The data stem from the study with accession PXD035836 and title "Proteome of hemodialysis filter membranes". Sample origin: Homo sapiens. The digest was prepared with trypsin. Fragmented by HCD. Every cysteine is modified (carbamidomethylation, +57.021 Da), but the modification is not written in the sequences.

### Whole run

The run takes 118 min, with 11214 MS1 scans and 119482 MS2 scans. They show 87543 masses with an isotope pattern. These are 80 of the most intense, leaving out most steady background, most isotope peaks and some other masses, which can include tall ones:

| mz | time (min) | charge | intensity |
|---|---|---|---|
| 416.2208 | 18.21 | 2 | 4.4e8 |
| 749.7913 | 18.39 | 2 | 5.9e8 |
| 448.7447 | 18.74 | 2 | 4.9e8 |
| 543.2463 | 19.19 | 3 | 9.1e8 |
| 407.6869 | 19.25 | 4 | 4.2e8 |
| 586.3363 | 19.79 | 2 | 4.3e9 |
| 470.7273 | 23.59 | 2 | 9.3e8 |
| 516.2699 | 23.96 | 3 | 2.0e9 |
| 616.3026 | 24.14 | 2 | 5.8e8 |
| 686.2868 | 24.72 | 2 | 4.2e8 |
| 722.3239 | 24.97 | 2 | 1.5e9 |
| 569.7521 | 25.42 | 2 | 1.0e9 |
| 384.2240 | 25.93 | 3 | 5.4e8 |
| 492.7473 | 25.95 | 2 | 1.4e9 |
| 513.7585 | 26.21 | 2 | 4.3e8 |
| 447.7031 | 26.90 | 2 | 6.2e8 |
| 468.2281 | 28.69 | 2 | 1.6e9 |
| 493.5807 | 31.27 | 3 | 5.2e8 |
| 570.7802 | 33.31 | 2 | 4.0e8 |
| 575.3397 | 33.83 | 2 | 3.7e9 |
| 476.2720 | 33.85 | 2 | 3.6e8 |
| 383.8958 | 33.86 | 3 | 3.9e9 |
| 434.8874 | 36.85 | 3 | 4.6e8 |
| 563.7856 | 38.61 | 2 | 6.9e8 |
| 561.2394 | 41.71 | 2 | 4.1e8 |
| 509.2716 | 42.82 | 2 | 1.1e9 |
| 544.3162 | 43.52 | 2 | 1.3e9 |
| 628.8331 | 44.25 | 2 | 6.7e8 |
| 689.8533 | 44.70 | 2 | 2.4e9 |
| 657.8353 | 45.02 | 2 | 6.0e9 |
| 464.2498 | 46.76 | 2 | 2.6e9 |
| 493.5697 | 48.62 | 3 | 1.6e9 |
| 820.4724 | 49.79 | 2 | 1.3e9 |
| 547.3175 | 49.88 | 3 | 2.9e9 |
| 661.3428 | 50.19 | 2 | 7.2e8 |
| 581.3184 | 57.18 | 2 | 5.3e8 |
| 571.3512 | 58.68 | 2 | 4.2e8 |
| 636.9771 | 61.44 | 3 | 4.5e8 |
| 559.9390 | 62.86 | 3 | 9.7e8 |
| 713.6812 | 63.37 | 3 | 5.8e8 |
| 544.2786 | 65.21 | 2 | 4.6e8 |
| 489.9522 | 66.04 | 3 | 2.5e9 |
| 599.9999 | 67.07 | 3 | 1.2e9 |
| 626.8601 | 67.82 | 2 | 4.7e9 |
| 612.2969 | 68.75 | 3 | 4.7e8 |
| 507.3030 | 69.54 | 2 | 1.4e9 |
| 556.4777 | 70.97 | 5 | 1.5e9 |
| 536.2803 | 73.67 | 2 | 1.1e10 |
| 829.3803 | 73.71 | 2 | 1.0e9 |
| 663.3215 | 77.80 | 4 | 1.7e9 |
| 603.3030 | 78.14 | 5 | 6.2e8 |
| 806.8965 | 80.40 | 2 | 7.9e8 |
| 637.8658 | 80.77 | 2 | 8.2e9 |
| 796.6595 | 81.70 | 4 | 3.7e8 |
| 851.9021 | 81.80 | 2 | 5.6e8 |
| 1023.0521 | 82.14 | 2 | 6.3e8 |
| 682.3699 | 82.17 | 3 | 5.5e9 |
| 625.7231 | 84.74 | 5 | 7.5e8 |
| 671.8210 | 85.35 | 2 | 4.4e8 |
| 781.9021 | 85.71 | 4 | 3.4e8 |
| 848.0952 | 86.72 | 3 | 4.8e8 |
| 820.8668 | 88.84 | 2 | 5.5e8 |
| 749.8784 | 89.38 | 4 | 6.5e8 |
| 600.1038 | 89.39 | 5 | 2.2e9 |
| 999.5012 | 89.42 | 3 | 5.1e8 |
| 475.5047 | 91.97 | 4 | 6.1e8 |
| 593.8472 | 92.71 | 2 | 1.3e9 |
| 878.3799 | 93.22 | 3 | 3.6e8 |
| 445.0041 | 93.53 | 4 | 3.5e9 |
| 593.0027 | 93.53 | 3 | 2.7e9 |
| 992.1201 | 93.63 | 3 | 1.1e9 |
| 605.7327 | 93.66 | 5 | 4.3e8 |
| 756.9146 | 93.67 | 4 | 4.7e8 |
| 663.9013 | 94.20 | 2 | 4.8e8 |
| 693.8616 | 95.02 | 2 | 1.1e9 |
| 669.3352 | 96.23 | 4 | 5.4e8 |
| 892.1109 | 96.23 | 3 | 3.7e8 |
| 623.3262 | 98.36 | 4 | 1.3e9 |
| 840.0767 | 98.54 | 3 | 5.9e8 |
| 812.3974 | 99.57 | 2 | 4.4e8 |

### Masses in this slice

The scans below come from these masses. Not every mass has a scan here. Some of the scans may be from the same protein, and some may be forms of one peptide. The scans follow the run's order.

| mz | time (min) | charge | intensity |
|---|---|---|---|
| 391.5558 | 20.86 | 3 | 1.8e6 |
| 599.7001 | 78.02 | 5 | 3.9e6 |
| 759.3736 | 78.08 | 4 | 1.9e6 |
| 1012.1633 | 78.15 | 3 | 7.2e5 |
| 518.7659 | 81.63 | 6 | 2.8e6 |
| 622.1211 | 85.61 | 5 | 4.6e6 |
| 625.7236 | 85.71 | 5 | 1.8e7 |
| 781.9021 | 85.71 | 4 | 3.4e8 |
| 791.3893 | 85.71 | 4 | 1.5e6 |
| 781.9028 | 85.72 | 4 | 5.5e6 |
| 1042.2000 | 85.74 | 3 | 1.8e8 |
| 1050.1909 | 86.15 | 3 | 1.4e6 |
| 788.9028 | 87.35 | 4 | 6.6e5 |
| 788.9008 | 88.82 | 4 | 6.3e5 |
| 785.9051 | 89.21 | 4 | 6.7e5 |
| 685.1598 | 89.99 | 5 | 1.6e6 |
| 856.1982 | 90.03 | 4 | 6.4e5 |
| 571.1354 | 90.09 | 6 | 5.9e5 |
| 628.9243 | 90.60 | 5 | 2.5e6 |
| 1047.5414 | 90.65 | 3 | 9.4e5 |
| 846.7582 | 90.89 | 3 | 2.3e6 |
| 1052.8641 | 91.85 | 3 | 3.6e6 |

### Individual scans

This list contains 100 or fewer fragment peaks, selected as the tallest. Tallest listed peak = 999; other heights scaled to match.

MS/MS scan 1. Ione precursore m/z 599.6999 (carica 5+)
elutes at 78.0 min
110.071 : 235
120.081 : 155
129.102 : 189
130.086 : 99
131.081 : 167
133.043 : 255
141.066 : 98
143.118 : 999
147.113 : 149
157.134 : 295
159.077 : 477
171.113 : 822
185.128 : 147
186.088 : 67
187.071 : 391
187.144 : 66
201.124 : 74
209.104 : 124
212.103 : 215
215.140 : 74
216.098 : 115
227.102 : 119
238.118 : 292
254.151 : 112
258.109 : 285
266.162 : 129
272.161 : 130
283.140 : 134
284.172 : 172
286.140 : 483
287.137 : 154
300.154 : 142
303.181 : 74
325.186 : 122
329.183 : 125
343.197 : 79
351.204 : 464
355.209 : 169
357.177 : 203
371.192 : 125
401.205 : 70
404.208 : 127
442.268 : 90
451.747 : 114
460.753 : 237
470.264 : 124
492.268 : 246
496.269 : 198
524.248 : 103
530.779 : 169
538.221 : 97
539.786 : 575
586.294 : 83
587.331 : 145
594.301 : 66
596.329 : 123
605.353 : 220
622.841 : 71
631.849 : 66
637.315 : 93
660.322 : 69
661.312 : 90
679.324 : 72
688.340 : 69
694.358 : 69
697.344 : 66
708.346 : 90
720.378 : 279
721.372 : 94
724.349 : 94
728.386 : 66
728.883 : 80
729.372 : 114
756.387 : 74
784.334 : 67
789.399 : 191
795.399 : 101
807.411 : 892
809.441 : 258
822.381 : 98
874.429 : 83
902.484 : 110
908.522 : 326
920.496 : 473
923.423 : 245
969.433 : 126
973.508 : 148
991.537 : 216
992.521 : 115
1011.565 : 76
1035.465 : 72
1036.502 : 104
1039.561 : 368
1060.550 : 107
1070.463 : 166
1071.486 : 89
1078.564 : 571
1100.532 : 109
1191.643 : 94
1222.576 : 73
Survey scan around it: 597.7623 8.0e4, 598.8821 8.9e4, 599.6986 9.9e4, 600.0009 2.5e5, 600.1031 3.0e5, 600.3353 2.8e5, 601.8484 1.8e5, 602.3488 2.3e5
Ranking: none found

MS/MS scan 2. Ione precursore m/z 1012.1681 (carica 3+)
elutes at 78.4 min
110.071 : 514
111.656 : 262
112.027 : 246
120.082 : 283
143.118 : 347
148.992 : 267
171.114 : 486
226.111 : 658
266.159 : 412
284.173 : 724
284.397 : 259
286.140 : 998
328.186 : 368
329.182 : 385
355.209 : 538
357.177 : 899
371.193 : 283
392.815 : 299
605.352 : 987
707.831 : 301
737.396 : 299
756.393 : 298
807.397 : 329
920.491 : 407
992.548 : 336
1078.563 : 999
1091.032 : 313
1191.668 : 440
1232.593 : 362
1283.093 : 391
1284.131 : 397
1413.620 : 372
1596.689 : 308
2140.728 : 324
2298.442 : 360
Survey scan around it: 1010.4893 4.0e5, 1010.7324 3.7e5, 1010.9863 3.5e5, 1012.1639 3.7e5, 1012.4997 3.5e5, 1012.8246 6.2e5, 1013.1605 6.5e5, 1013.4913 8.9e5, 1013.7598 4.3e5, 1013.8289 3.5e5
Ranking:
* VADALTNAVAHVDDM(ox)PNALSALSDLHAHK, carrying a sodium ion in place of a proton (+21.982 Da) at an undetermined site - 90%
Annotation: y(2) (284.173) | y(3) (355.209) | y(5) (605.352) | y(7) (807.397) | y(8) (920.491) | y(10) (1078.563) | y(11) (1191.668) | y(14) 2+ (737.396) | y(23) 2+ (1232.593) | y(24) 2+ (1283.093) | b(2) (171.114) | b(3) (286.140) | b(4) (357.177) | b(8) (756.393) | b(14) 2+ (707.831) | y(2)-H2O (266.159) | a(2) (143.118) | a(4) (329.182) | internal ADAL (371.193) | Imm-H (110.071)

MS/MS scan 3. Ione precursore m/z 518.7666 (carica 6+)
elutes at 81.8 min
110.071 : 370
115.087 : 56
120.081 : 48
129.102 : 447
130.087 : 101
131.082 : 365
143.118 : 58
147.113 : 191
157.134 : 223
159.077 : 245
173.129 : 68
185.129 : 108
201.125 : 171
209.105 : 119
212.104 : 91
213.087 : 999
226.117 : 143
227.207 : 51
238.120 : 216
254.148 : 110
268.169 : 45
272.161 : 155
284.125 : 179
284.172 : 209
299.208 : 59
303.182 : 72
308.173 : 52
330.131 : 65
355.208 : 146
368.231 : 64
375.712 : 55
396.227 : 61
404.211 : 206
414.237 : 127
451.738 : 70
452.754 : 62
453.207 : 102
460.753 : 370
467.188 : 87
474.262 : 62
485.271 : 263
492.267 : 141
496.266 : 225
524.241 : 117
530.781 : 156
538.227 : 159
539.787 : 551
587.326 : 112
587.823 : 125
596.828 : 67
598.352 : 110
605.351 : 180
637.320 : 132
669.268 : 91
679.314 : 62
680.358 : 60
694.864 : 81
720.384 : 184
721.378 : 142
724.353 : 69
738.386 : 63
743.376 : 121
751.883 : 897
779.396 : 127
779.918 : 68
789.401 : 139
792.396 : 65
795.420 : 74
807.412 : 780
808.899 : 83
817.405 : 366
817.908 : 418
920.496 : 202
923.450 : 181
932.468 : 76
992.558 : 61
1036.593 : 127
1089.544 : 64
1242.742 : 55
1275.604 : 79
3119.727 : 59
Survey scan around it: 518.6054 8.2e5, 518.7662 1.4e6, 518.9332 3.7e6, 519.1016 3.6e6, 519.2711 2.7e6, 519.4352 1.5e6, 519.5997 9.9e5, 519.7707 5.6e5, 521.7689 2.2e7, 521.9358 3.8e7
Against scan 2, this peptide measures about 73.07 Da heavier. Recurring here: that scan's y(2), y(3), y(5), y(7) and y(8).
Ranking:
* KVADALTN(-nh3)AVAHVDDMPNALSALSDLHAHK - 70%
Annotation: y(1) (147.113) | y(2) (284.172) | y(3) (355.208) | y(4) (492.267) | y(5) (605.351) | y(5) 2+ (303.182) | y(6) (720.384) | y(7) (807.412) | y(7) 2+ (404.211) | y(8) (920.496) | y(8) 2+ (460.753) | y(9) 2+ (496.266) | y(10) 2+ (539.787) | b(3) (299.208) | b(4) (414.237) | b(5) (485.271) | b(6) (598.352) | b(12) 2+ (587.823) | b(14) 2+ (694.864) | b(16) 2+ (817.908) | b(18) 2+ (923.450) | y(1)-H2O (129.102) | y(1)-NH3 (130.087) | y(4)-H2O (474.262) | y(4)-NH3 2+ (238.120) | y(7)-H2O (789.401) | y(8)-H2O 2+ (451.738) | y(10)-H2O 2+ (530.781) | y(11)-H2O 2+ (587.326) | y(13)-NH3 2+ (680.358) | b(4)-H2O (396.227) | b(8)-NH3 (779.396) | b(15)-H2O 2+ (743.376) | b(16)-H2O 2+ (808.899) | internal SA-CO (131.082) | internal AL-CO (157.134) | internal SA (159.077) | internal LS-CO (173.129) | internal AL (185.129) | internal LS (201.125) | internal AH (209.105) | internal PN (212.104) | internal ALS-H2O (254.148) | internal ALS (272.161) | internal VAH (308.173) | internal VDD (330.131) | internal SDLH (453.207) | internal HVDD (467.188) | Imm-H (110.071)

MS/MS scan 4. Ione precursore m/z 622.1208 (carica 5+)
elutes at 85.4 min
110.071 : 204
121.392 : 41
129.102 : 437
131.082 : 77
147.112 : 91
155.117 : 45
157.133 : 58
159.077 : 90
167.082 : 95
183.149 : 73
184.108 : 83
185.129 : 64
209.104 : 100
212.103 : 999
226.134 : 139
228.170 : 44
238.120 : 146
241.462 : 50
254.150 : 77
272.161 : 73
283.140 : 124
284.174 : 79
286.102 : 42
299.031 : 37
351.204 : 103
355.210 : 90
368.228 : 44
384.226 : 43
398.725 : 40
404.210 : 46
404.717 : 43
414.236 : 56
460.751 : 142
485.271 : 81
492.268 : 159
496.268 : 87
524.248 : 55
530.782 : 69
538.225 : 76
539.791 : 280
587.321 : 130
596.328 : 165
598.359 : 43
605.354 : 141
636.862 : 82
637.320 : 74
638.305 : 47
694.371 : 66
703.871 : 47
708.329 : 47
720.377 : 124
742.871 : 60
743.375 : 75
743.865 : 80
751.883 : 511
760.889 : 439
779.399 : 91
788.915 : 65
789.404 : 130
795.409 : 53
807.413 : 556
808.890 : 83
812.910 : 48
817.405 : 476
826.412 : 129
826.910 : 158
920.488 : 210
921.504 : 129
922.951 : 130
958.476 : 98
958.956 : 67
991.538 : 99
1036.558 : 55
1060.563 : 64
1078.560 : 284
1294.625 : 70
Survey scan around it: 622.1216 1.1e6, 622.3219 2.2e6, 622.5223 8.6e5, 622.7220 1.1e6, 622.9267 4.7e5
Ranking: unknown

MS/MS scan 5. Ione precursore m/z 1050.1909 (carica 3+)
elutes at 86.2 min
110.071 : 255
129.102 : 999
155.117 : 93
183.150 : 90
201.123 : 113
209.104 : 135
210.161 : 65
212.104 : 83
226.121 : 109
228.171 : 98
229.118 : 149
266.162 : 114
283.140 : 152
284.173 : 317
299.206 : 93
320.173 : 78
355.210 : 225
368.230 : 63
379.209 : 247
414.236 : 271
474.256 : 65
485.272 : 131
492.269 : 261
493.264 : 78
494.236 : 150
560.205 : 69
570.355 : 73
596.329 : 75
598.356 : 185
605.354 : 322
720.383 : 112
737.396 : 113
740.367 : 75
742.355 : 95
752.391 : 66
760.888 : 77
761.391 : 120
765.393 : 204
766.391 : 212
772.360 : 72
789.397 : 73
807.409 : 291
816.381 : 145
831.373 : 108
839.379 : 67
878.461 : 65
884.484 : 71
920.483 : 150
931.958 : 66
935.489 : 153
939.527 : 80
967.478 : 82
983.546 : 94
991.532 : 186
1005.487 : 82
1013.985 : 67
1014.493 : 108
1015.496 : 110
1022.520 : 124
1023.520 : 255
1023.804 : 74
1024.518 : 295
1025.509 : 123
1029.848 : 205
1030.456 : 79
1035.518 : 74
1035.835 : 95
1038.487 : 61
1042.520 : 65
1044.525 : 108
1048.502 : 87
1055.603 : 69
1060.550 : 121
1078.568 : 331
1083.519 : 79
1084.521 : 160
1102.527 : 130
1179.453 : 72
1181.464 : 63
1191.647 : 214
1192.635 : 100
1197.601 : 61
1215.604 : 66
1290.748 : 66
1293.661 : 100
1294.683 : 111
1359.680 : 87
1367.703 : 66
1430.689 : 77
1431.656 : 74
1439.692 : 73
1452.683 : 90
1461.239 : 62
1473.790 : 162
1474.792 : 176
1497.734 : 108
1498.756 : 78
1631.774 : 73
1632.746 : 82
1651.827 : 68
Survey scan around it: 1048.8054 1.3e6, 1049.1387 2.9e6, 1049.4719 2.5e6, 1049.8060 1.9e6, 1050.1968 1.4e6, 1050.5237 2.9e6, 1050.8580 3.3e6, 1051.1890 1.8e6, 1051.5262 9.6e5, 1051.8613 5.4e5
Ranking: unassigned

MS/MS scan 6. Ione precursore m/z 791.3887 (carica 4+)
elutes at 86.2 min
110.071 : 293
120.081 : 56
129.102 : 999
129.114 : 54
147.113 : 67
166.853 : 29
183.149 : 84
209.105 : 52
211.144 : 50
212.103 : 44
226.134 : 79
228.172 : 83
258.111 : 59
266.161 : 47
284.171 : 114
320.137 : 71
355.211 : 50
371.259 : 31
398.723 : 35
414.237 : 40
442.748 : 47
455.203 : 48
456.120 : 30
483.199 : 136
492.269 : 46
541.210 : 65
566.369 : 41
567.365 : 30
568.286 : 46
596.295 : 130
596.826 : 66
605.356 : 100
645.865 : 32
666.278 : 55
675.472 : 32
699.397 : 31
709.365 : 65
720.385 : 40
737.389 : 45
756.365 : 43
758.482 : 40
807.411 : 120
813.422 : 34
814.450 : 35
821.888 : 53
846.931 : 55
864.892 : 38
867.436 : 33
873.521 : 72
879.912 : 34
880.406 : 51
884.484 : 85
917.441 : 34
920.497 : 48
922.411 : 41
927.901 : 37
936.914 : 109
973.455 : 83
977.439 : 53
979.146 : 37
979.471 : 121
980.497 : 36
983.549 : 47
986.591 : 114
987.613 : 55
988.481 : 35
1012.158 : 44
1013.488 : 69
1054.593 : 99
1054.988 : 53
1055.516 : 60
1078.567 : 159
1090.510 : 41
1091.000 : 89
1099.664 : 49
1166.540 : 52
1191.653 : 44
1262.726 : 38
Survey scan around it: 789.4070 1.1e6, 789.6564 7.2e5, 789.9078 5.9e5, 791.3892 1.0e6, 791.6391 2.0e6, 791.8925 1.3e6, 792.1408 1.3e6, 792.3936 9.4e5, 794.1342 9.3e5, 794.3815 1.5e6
Compared with scan 2, the neutral mass is about 128.04 Da heavier. Shared peaks include scan 2's y(2), y(3), y(5), y(7), y(8), y(10) and y(14) 2+.
Ranking:
* KVADALTNAVAHVDDMPNALSALSDLHAHK and a calcium ion in place of two protons (+37.947 Da), position not fixed by the fragments - 90%
Annotation: y(1) (147.113) | y(2) (284.171) | y(3) (355.211) | y(4) (492.269) | y(5) (605.356) | y(6) (720.385) | y(7) (807.411) | y(8) (920.497) | y(10) (1078.567) | y(14) 2+ (737.389) | y(17) 2+ (936.914) | y(19) 2+ (1054.988) | y(20) 2+ (1090.510) | y(28) 3+ (979.146) | y(29) 3+ (1012.158) | b(2) (228.172) | b(4) (414.237) | b(7) (699.397) | b(9) (884.484) | b(9) 2+ (442.748) | b(10) (983.549) | b(11) (1054.593) | b(12) (1191.653) | b(13) 2+ (645.865) | y(1)-H2O (129.102) | y(2)-H2O (266.161) | y(17)-H2O 2+ (927.901) | y(22)-H2O 2+ (1166.540) | b(2)-NH3 (211.144) | b(19)-H2O 2+ (977.439) | internal ADA (258.111) | Imm-H (110.071)

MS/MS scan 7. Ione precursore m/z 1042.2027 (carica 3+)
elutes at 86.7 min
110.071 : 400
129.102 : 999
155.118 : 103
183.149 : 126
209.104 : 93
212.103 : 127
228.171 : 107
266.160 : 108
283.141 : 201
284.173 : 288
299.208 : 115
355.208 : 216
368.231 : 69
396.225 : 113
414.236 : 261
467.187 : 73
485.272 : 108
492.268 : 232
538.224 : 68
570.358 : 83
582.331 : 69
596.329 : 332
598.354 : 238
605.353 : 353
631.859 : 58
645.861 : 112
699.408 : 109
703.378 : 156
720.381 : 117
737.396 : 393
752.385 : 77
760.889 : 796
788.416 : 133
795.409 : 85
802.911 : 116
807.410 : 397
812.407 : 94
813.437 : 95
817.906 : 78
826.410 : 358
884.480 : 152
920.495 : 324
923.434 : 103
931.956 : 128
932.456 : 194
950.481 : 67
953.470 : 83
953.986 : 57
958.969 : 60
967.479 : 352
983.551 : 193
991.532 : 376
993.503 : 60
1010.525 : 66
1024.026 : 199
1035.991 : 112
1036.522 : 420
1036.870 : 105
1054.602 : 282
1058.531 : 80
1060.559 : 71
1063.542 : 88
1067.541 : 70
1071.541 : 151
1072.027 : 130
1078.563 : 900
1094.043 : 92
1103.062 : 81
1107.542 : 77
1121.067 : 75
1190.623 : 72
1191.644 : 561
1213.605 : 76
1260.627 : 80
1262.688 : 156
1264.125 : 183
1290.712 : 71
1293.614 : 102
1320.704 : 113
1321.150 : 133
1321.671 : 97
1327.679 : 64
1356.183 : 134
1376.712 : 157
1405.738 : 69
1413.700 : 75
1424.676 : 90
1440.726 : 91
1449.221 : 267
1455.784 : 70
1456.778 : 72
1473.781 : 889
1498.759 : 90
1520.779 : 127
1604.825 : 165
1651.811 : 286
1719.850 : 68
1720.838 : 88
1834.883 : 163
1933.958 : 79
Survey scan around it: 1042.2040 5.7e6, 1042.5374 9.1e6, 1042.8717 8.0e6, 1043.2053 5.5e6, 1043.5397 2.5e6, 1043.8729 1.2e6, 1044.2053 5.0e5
Relative to scan 6, this peptide measures about 37.94 Da lighter. The peaks in common include scan 6's y(3), y(4), y(5), y(6), y(7), y(8), y(10) and y(14) 2+. Moved by the same mass, divided by the ion's charge: that scan's y(20) 2+ to 1071.541.
Ranking:
* KVADALTNAVAHVDDMPNALSALSDLHAHK - 99%
Annotation: y(2) (284.173) | y(3) (355.208) | y(4) (492.268) | y(5) (605.353) | y(6) (720.381) | y(7) (807.410) | y(8) (920.495) | y(9) (991.532) | y(10) (1078.563) | y(12) (1262.688) | y(13) (1376.712) | y(14) (1473.781) | y(14) 2+ (737.396) | y(15) (1604.825) | y(15) 2+ (802.911) | y(16) (1719.850) | y(17) (1834.883) | y(19) 2+ (1035.991) | y(20) 2+ (1071.541) | y(21) 2+ (1121.067) | y(23) 2+ (1213.605) | y(24) 2+ (1264.125) | y(26) 2+ (1356.183) | y(27) 2+ (1413.700) | y(28) 2+ (1449.221) | y(29) 2+ (1498.759) | b(2) (228.171) | b(3) (299.208) | b(4) (414.236) | b(5) (485.272) | b(6) (598.354) | b(7) (699.408) | b(8) (813.437) | b(9) (884.480) | b(10) (983.551) | b(11) (1054.602) | b(12) (1191.644) | b(12) 2+ (596.329) | b(13) (1290.712) | b(13) 2+ (645.861) | b(14) (1405.738) | b(14) 2+ (703.378) | b(15) (1520.779) | b(15) 2+ (760.889) | b(16) (1651.811) | b(16) 2+ (826.410) | b(18) 2+ (931.956) | b(19) (1933.958) | b(19) 2+ (967.479) | b(20) 2+ (1024.026) | b(21) 2+ (1067.541) | b(22) 2+ (1103.062) | b(25) 2+ (1260.627) | y(1)-H2O (129.102) | y(2)-H2O (266.160) | y(10)-H2O (1060.559) | y(14)-H2O (1455.784) | y(14)-NH3 (1456.778) | b(4)-H2O (396.225) | b(15)-NH3 2+ (752.385) | b(16)-NH3 2+ (817.906) | b(18)-NH3 2+ (923.434) | b(19)-NH3 2+ (958.969) | b(21)-H2O 2+ (1058.531) | b(22)-H2O 2+ (1094.043) | a(6) (570.358) | parent-NH3 3+ (1036.522) | internal AH (209.104) | internal PN (212.103) | internal PNA (283.141) | internal HVDD (467.187) | Imm-H (110.071) | b(18) 2+ M+1 (932.456)

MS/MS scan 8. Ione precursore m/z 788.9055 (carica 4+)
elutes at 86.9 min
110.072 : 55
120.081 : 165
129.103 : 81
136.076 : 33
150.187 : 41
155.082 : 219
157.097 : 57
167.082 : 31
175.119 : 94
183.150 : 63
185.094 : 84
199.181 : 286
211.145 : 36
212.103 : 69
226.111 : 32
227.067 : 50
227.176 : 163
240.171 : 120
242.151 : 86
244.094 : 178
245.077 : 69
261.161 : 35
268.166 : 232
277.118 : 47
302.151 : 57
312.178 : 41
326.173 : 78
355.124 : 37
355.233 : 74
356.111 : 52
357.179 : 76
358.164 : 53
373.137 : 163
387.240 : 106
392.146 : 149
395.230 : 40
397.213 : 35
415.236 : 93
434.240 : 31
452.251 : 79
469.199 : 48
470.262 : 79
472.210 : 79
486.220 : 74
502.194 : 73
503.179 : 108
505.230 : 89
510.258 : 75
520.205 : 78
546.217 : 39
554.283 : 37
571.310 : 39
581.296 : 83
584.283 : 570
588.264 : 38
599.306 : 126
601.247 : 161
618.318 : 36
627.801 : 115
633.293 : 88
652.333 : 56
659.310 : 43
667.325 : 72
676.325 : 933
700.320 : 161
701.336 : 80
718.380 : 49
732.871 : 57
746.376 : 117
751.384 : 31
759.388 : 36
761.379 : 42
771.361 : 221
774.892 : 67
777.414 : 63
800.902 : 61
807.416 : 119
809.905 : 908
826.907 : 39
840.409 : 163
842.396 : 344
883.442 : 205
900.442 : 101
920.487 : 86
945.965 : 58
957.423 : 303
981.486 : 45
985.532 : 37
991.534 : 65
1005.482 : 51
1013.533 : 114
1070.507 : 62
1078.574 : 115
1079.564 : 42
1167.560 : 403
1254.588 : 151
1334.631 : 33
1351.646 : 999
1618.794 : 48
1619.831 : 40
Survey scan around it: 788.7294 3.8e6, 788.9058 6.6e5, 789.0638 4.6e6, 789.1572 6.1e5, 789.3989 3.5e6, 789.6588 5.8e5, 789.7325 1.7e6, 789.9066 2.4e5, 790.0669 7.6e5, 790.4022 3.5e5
Ranking: unknown

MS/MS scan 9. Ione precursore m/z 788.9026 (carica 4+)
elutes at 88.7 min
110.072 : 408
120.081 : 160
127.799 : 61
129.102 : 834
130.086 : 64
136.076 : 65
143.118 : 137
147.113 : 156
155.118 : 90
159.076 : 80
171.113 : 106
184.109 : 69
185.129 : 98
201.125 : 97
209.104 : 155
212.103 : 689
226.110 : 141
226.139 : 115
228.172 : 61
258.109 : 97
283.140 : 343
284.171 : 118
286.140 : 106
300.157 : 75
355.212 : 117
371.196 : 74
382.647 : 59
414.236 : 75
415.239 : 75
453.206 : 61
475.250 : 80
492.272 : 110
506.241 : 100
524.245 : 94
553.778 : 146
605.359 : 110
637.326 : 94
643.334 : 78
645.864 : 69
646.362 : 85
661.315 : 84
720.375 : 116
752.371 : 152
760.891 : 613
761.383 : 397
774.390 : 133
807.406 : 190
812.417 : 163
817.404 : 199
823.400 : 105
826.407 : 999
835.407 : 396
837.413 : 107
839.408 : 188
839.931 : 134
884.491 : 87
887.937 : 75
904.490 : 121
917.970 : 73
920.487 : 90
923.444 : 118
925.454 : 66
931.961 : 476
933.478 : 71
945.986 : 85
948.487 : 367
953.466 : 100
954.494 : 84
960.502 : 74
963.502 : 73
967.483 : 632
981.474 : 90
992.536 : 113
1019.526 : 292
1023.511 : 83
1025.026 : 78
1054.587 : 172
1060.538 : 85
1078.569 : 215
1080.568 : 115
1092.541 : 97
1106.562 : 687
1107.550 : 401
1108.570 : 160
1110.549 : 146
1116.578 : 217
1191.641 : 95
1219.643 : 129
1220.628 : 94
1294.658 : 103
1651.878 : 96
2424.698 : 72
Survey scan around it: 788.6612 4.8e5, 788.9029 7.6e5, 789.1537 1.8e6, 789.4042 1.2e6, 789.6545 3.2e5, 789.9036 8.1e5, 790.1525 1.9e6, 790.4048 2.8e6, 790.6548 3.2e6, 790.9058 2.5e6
Compared with scan 7, this peptide measures about 28.00 Da heavier. The peaks in common include scan 7's b(16) 2+, b(18) 2+, b(19) 2+, y(2), y(3), y(4), y(5) and y(6). Shifted by that mass: that scan's y(7) to 835.407, y(8) to 948.487, y(9) to 1019.526, y(10) to 1106.562.
Ranking:
* KVADALTNAVAHVDDMPNALSALS(fo)DLHAHK - 90%
Annotation: y(1) (147.113) | y(2) (284.171) | y(3) (355.212) | y(4) (492.272) | y(5) (605.359) | y(6) (720.375) | y(7) (835.407) | y(8) (948.487) | y(9) (1019.526) | y(10) (1106.562) | y(10) 2+ (553.778) | y(11) (1219.643) | y(18) 2+ (981.474) | b(2) (228.172) | b(4) (414.236) | b(9) (884.491) | b(11) (1054.587) | b(12) (1191.641) | b(13) 2+ (645.864) | b(15) 2+ (760.891) | b(16) 2+ (826.407) | b(18) 2+ (931.961) | b(19) 2+ (967.483) | b(27) 3+ (933.478) | y(1)-H2O (129.102) | y(1)-NH3 (130.086) | y(4)-NH3 (475.250) | y(7)-H2O (817.404) | y(12)-NH3 2+ (637.326) | b(15)-NH3 2+ (752.371) | b(18)-NH3 2+ (923.444) | internal VA-CO (143.118) | internal SA (159.076) | internal VA (171.113) | internal PN-CO (184.109) | internal AL (185.129) | internal LS (201.125) | internal AH (209.104) | internal PN (212.103) | internal ADA (258.109) | internal PNA (283.140) | internal VAD (286.140) | internal DAL (300.157) | internal ADAL (371.196) | Imm-H (110.072) | b(13) 2+ M+1 (646.362)

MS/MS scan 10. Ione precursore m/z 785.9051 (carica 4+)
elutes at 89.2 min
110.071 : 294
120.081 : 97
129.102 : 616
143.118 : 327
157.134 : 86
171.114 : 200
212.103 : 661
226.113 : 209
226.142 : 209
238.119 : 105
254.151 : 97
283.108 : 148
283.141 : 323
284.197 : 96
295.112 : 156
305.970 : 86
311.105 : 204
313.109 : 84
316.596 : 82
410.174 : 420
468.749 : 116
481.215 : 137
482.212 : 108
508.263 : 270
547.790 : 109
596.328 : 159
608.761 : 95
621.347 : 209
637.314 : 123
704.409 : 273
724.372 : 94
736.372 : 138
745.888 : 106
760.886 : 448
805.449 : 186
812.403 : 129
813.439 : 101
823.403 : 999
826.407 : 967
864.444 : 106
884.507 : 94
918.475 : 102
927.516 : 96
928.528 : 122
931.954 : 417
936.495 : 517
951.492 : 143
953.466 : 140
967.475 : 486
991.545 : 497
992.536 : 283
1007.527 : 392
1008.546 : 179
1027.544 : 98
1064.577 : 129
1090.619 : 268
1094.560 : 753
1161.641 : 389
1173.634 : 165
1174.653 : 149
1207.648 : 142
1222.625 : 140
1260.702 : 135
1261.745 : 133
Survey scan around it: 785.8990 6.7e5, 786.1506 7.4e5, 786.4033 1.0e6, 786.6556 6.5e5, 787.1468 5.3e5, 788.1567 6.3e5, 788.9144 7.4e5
Ranking:
* KVADALTNAVAHVDDMPNALSALSDLHAH(ox)K - 20%
* KVADALTNAVAHVDDMPNALSALSDLH(ox)AHK - 20%
The peaks do not settle the modification site.
Annotation (best match): y(4) (508.263) | y(5) (621.347) | y(6) (736.372) | y(7) (823.403) | y(8) (936.495) | y(8) 2+ (468.749) | y(9) (1007.527) | y(10) (1094.560) | y(10) 2+ (547.790) | y(11) (1207.648) | b(8) (813.439) | b(12) 2+ (596.328) | b(15) 2+ (760.886) | b(16) 2+ (826.407) | b(18) 2+ (931.954) | b(19) 2+ (967.475) | y(1)-H2O (129.102) | y(2)-NH3 (283.141) | y(8)-H2O (918.475) | b(12)-H2O (1173.634) | internal VA-CO (143.118) | internal VA (171.114) | internal PN (212.103) | Imm-H (110.071)

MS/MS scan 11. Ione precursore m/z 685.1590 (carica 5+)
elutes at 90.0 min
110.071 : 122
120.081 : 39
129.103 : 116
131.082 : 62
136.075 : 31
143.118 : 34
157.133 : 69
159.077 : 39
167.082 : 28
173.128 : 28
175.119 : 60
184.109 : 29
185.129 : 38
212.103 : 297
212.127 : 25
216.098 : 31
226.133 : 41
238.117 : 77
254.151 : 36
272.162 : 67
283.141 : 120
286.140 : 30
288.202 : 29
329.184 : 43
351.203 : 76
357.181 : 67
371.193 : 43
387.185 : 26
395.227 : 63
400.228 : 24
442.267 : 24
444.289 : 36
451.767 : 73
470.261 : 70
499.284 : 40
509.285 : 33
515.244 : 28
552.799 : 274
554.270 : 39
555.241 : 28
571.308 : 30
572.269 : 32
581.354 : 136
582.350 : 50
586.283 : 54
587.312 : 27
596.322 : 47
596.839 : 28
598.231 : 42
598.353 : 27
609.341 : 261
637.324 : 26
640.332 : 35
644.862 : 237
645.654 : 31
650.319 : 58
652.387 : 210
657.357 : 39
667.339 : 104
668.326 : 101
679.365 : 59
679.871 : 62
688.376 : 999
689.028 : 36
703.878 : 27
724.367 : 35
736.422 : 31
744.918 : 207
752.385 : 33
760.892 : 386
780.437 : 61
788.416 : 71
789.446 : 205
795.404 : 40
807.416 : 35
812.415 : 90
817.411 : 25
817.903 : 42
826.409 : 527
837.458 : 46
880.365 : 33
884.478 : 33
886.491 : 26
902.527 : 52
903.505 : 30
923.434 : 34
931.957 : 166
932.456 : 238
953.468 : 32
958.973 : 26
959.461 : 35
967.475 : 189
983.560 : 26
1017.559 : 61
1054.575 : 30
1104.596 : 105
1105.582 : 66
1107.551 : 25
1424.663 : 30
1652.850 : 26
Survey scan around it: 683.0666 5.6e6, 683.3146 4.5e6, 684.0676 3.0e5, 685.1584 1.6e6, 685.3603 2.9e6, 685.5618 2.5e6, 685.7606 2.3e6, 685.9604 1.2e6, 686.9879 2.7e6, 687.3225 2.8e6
Against scan 9, this peptide measures about 269.18 Da heavier. The peaks in common include that scan's b(9), b(11), b(15) 2+, b(16) 2+, b(18) 2+ and b(19) 2+. Shifted by that mass, divided by the ion's charge: scan 9's y(7) to 1104.596 (y(9) here), y(10) 2+ to 688.376 (y(12) 2+ here).
Ranking:
* KVADALTNAVAHVDDMPNALSALSDLHAHK(fo)LR - 90%
Annotation: y(1) (175.119) | y(2) (288.202) | y(3) (444.289) | y(4) (581.354) | y(5) (652.387) | y(6) (789.446) | y(6) 2+ (395.227) | y(7) (902.527) | y(7) 2+ (451.767) | y(8) (1017.559) | y(8) 2+ (509.285) | y(9) (1104.596) | y(9) 2+ (552.799) | y(10) 2+ (609.341) | y(11) 2+ (644.862) | y(12) 2+ (688.376) | y(13) 2+ (744.918) | y(14) 2+ (780.437) | y(15) 2+ (837.458) | b(6) (598.353) | b(9) (884.478) | b(10) (983.560) | b(11) (1054.575) | b(12) 2+ (596.322) | b(15) 2+ (760.892) | b(16) 2+ (826.409) | b(18) 2+ (931.957) | b(19) 2+ (967.475) | y(12)-H2O 2+ (679.365) | y(12)-NH3 2+ (679.871) | y(20)-NH3 2+ (1107.551) | b(12)-H2O 2+ (587.312) | b(15)-NH3 2+ (752.385) | b(16)-H2O 2+ (817.411) | b(16)-NH3 2+ (817.903) | b(18)-NH3 2+ (923.434) | b(19)-NH3 2+ (958.973) | internal SA-CO (131.082) | internal AL-CO (157.133) | internal SA (159.077) | internal PN-CO (184.109) | internal AL (185.129) | internal PN (212.103) | internal TN (216.098) | internal ALS-H2O (254.151) | internal ALS (272.162) | internal PNA (283.141) | internal VAD (286.140) | internal LTN (329.184) | internal ADAL (371.193) | internal ALSD (387.185) | Imm-H (110.071) | b(18) 2+ M+1 (932.456)

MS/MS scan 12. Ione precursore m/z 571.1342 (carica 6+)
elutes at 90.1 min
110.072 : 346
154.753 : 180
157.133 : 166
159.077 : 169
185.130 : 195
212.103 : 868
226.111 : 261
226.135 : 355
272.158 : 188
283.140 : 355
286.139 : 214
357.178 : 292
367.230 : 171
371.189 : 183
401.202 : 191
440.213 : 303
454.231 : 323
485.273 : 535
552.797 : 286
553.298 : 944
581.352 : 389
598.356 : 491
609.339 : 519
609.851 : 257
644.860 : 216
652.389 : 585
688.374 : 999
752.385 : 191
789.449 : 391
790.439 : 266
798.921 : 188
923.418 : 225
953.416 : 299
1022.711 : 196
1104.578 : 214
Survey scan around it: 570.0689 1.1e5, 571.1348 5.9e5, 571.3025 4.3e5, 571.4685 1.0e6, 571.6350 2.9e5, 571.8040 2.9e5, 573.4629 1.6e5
Ranking:
* KVADALTNAVAHVDDMPNALSALSDLHAHK(fo)LR - 40%
Annotation: y(4) (581.352) | y(5) (652.389) | y(6) (789.449) | y(9) (1104.578) | y(9) 2+ (552.797) | y(10) 2+ (609.339) | y(11) 2+ (644.860) | y(12) 2+ (688.374) | b(5) (485.273) | b(6) (598.356) | b(15)-NH3 2+ (752.385) | internal AL-CO (157.133) | internal SA (159.077) | internal AL (185.130) | internal PN (212.103) | internal ALS (272.158) | internal PNA (283.140) | internal VAD (286.139) | internal VADA (357.178) | internal DALT (401.202) | Imm-H (110.072)

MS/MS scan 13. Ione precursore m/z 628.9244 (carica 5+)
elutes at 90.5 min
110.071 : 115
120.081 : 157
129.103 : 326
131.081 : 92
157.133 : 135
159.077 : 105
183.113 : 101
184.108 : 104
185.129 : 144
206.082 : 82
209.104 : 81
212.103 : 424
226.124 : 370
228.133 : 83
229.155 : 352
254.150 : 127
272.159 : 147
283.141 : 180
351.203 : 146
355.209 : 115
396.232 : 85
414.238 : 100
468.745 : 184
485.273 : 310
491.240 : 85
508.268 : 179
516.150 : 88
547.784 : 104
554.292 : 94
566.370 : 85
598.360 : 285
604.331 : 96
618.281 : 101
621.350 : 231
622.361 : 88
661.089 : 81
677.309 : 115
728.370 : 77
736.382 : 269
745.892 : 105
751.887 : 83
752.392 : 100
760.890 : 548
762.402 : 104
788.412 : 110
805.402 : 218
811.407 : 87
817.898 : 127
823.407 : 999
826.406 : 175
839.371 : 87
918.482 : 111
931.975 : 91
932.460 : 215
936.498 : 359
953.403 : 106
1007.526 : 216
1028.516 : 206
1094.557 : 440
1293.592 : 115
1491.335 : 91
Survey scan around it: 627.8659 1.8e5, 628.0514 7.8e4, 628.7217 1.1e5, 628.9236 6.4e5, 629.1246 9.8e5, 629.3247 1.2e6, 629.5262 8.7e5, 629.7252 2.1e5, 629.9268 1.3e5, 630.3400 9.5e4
Compared with scan 7, this peptide measures about 16.00 Da heavier. Shared peaks include that scan's b(4), b(5), b(6), b(15) 2+, b(16) 2+, b(18) 2+ and y(3). Shifted by that mass: scan 7's y(4) to 508.268, y(5) to 621.350, y(6) to 736.382, y(7) to 823.407, y(8) to 936.498.
Ranking:
* KVADALTNAVAHVDDMPNALSALSDLH(ox)AHK - 65%
* KVADALTNAVAHVDDMPNALSALSDLHAH(ox)K - 5%
The peaks do not settle the modification site.
Annotation (best match): y(3) (355.209) | y(4) (508.268) | y(5) (621.350) | y(6) (736.382) | y(7) (823.407) | y(8) (936.498) | y(8) 2+ (468.745) | y(9) (1007.526) | y(10) (1094.557) | y(10) 2+ (547.784) | y(11) 2+ (604.331) | b(4) (414.238) | b(5) (485.273) | b(6) (598.360) | b(15) 2+ (760.890) | b(16) 2+ (826.406) | b(18) 2+ (931.975) | y(1)-H2O (129.103) | y(4)-NH3 (491.240) | y(7)-H2O (805.402) | y(8)-H2O (918.482) | b(4)-H2O (396.232) | b(15)-H2O 2+ (751.887) | b(16)-NH3 2+ (817.898) | internal SA-CO (131.081) | internal AL-CO (157.133) | internal SA (159.077) | internal PN-CO (184.108) | internal AL (185.129) | internal AH (209.104) | internal PN (212.103) | internal ALS-H2O (254.150) | internal ALS (272.159) | internal PNA (283.141) | internal PNALSA (554.292) | Imm-H (110.071) | b(15)-H2O 2+ M+1 (752.392)

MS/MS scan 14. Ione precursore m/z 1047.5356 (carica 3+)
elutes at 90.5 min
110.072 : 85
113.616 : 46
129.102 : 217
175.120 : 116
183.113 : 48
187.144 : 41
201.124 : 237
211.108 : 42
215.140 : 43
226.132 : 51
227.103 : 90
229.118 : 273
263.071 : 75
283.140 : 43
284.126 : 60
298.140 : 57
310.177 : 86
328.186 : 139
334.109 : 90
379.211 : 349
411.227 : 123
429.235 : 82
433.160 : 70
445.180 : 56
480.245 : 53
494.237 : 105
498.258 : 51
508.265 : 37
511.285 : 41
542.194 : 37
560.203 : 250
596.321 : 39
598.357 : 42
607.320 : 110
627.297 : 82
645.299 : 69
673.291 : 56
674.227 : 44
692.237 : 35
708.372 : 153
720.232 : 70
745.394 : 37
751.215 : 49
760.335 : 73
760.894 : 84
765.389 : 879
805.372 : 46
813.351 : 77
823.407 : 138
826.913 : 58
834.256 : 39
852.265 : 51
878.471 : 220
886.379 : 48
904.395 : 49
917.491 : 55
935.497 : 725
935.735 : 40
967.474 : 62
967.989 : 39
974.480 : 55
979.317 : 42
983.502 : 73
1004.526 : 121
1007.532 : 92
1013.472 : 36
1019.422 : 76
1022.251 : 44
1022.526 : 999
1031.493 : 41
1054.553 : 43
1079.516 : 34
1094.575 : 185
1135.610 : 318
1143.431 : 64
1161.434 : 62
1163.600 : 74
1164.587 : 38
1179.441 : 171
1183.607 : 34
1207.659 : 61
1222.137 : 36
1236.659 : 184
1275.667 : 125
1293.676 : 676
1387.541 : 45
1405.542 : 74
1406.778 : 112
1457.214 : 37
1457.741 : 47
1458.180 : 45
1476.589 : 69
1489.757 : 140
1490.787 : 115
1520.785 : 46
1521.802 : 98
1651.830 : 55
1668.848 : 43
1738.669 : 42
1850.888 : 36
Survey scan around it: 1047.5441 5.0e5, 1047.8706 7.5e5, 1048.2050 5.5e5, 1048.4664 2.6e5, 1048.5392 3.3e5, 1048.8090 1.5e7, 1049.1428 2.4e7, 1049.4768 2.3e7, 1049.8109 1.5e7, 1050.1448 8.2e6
Ranking:
* KVADALTNAVAHVDDMPNALSALSDLHAH(ox)K - 20%
* KVADALTNAVAHVDDMPNALSALSDLH(ox)AHK - 15%
The peaks do not settle the modification site.
Annotation (best match): y(4) (508.265) | y(7) (823.407) | y(9) (1007.532) | y(10) (1094.575) | y(11) (1207.659) | y(14) (1489.757) | y(14) 2+ (745.394) | y(17) (1850.888) | y(20) 2+ (1079.516) | y(22) 2+ (1164.587) | y(28) 2+ (1457.214) | b(6) (598.357) | b(12) 2+ (596.321) | b(15) (1520.785) | b(15) 2+ (760.894) | b(16) (1651.830) | b(19) 2+ (967.474) | y(1)-H2O (129.102) | y(2)-NH3 (283.140) | Imm-H (110.072)

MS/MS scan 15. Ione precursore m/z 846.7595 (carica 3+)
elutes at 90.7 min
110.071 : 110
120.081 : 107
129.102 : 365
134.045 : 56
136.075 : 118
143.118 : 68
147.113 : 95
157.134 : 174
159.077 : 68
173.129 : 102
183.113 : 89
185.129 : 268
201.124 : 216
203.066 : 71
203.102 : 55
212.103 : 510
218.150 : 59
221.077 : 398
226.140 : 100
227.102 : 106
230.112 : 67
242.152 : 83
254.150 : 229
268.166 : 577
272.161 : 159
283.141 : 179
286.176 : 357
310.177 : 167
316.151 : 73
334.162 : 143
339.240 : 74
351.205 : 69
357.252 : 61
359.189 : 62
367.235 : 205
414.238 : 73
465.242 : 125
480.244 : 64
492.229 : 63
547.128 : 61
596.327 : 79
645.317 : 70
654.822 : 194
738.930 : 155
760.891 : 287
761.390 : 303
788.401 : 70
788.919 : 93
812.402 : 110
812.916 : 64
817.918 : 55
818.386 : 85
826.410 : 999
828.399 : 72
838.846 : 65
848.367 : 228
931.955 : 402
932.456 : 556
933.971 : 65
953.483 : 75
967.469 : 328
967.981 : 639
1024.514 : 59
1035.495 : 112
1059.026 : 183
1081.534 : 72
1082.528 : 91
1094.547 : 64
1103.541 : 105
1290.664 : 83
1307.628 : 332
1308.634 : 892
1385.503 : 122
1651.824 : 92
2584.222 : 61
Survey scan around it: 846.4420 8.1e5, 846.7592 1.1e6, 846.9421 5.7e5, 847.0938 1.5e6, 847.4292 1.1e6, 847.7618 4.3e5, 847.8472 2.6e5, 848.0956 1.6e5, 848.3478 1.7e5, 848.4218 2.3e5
Compared with scan 7, the neutral mass is about 586.33 Da lighter. The peaks in common include scan 7's b(4), b(12) 2+, b(15) 2+, b(16), b(16) 2+, b(18) 2+ and b(19) 2+. Moved by the same mass: that scan's y(7) to 221.077 (y(2) here), y(8) to 334.162 (y(3) here), y(10) to 492.229 (y(5) here).
Ranking:
* KVADALTNAVAHVDDMPNALSALSD - 90%
Annotation: y(1) (134.045) | y(2) (221.077) | y(3) (334.162) | y(5) (492.229) | b(4) (414.238) | b(12) 2+ (596.327) | b(15) 2+ (760.891) | b(16) (1651.824) | b(16) 2+ (826.410) | b(18) 2+ (931.955) | b(19) 2+ (967.469) | y(2)-H2O (203.066) | y(3)-H2O (316.151) | b(21)-NH3 2+ (1059.026) | b(22)-NH3 2+ (1094.547) | internal AVA (242.152) | internal ALS-H2O (254.150) | internal ALT-H2O (268.166) | internal ALS (272.161) | internal PNA (283.141) | internal ALT (286.176) | Imm-H (110.071) | b(15) 2+ M+1 (761.390) | b(18) 2+ M+1 (932.456)

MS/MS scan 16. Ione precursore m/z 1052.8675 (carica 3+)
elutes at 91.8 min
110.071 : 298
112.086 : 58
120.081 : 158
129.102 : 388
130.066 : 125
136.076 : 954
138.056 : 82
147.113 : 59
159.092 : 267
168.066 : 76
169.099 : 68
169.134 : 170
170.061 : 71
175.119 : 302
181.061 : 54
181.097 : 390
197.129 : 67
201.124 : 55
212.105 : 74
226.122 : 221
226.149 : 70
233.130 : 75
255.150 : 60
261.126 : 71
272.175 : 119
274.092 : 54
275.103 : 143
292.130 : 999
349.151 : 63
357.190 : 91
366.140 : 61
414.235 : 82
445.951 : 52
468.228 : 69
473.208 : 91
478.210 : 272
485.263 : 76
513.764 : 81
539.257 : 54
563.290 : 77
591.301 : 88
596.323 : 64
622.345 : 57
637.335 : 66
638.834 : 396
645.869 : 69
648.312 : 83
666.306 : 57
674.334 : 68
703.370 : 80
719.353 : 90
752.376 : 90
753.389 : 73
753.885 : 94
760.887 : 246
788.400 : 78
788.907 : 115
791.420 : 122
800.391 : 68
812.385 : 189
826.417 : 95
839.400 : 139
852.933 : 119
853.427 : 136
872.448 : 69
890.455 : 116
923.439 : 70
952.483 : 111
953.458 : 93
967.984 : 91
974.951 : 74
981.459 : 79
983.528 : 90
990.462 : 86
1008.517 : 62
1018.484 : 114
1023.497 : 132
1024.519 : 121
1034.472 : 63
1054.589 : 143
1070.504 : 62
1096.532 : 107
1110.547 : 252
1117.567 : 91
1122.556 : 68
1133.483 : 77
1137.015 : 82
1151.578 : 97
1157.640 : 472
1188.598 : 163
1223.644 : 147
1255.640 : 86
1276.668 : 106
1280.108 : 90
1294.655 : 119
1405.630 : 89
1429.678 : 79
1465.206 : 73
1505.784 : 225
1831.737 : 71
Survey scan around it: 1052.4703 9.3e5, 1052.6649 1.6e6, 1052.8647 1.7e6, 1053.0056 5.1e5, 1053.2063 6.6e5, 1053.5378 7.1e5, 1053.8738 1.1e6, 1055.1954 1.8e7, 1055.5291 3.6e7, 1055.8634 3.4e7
Ranking:
* KVADALTNAVAHVDDMPNALSALSDLH(ox)AH(ox)K - 40%
Annotation: y(1) (147.113) | y(5) (637.335) | y(6) (752.376) | y(7) (839.400) | y(8) (952.483) | y(10) (1110.547) | y(11) (1223.644) | y(12) (1294.655) | y(14) (1505.784) | y(14) 2+ (753.389) | y(24) 2+ (1280.108) | y(27) 2+ (1429.678) | y(27) 3+ (953.458) | y(28) 2+ (1465.206) | b(4) (414.235) | b(5) (485.263) | b(11) (1054.589) | b(12) 2+ (596.323) | b(13) 2+ (645.869) | b(14) 2+ (703.370) | b(15) 2+ (760.887) | b(16) 2+ (826.417) | y(1)-H2O (129.102) | y(8)-NH3 2+ (468.228) | y(12)-H2O (1276.668) | y(12)-H2O 2+ (638.834) | y(18)-NH3 2+ (974.951) | b(18)-NH3 2+ (923.439) | Imm-H (110.071) | y(14) 2+ M+1 (753.885)

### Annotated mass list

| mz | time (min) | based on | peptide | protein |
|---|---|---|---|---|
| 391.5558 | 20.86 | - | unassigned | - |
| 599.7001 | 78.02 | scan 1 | unassigned | - |
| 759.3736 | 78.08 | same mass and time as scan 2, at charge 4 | VADALTNAVAHVDDM(ox)PNALSALSDLHAHK and a sodium ion in place of a proton (+21.982 Da), position not fixed by the fragments | HBA1 (or a close relative) |
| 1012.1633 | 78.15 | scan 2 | VADALTNAVAHVDDM(ox)PNALSALSDLHAHK with a sodium ion in place of a proton (+21.982 Da) (unlocalised) | HBA1 (or a close relative) |
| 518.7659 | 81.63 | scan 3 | KVADALTN(-nh3)AVAHVDDMPNALSALSDLHAHK (uncertain) | HBA1 (or a close relative), if the peptide is right |
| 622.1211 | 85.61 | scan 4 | unassigned | - |
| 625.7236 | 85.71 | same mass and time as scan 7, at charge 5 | KVADALTNAVAHVDDMPNALSALSDLHAHK | HBA1 (or a close relative) |
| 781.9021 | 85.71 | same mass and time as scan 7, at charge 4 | KVADALTNAVAHVDDMPNALSALSDLHAHK | HBA1 (or a close relative) |
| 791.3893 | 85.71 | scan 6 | KVADALTNAVAHVDDMPNALSALSDLHAHK and a calcium ion in place of two protons (+37.947 Da), position not fixed by the fragments | HBA1 (or a close relative) |
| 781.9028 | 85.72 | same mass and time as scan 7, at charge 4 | KVADALTNAVAHVDDMPNALSALSDLHAHK | HBA1 (or a close relative) |
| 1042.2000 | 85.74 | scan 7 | KVADALTNAVAHVDDMPNALSALSDLHAHK | HBA1 (or a close relative) |
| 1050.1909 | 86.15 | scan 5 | unassigned | - |
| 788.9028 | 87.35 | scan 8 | unassigned | - |
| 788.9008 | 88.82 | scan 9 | KVADALTNAVAHVDDMPNALSALS(fo)DLHAHK | HBA1 (or a close relative) |
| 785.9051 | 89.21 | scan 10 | KVADALTNAVAHVDDMPNALSALSDLHAH(ox)K (only a guess) | HBA1 (or a close relative), if the peptide is right |
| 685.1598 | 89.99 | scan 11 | KVADALTNAVAHVDDMPNALSALSDLHAHK(fo)LR | HBA1 (or a close relative) |
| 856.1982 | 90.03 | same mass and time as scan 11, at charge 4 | KVADALTNAVAHVDDMPNALSALSDLHAHK(fo)LR | HBA1 (or a close relative) |
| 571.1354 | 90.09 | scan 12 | KVADALTNAVAHVDDMPNALSALSDLHAHK(fo)LR (only a guess) | HBA1 (or a close relative), if the peptide is right |
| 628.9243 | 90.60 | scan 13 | KVADALTNAVAHVDDMPNALSALSDLH(ox)AHK (uncertain) | HBA1 (or a close relative), if the peptide is right |
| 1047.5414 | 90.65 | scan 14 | KVADALTNAVAHVDDMPNALSALSDLHAH(ox)K (only a guess) | HBA1 (or a close relative), if the peptide is right |
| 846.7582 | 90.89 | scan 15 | KVADALTNAVAHVDDMPNALSALSD | HBA1 (or a close relative) |
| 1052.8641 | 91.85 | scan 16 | KVADALTNAVAHVDDMPNALSALSDLH(ox)AH(ox)K (only a guess) | HBA1 (or a close relative), if the peptide is right |

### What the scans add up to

- Scans 2, 6, 7, 9, 11 and 15: 4 peptides of Hemoglobin subunit alpha (HBA1, P69905). These scans cover residues 62-93 of its 142 residues. Scans 3, 10, 12, 13, 14 and 16 may belong here too.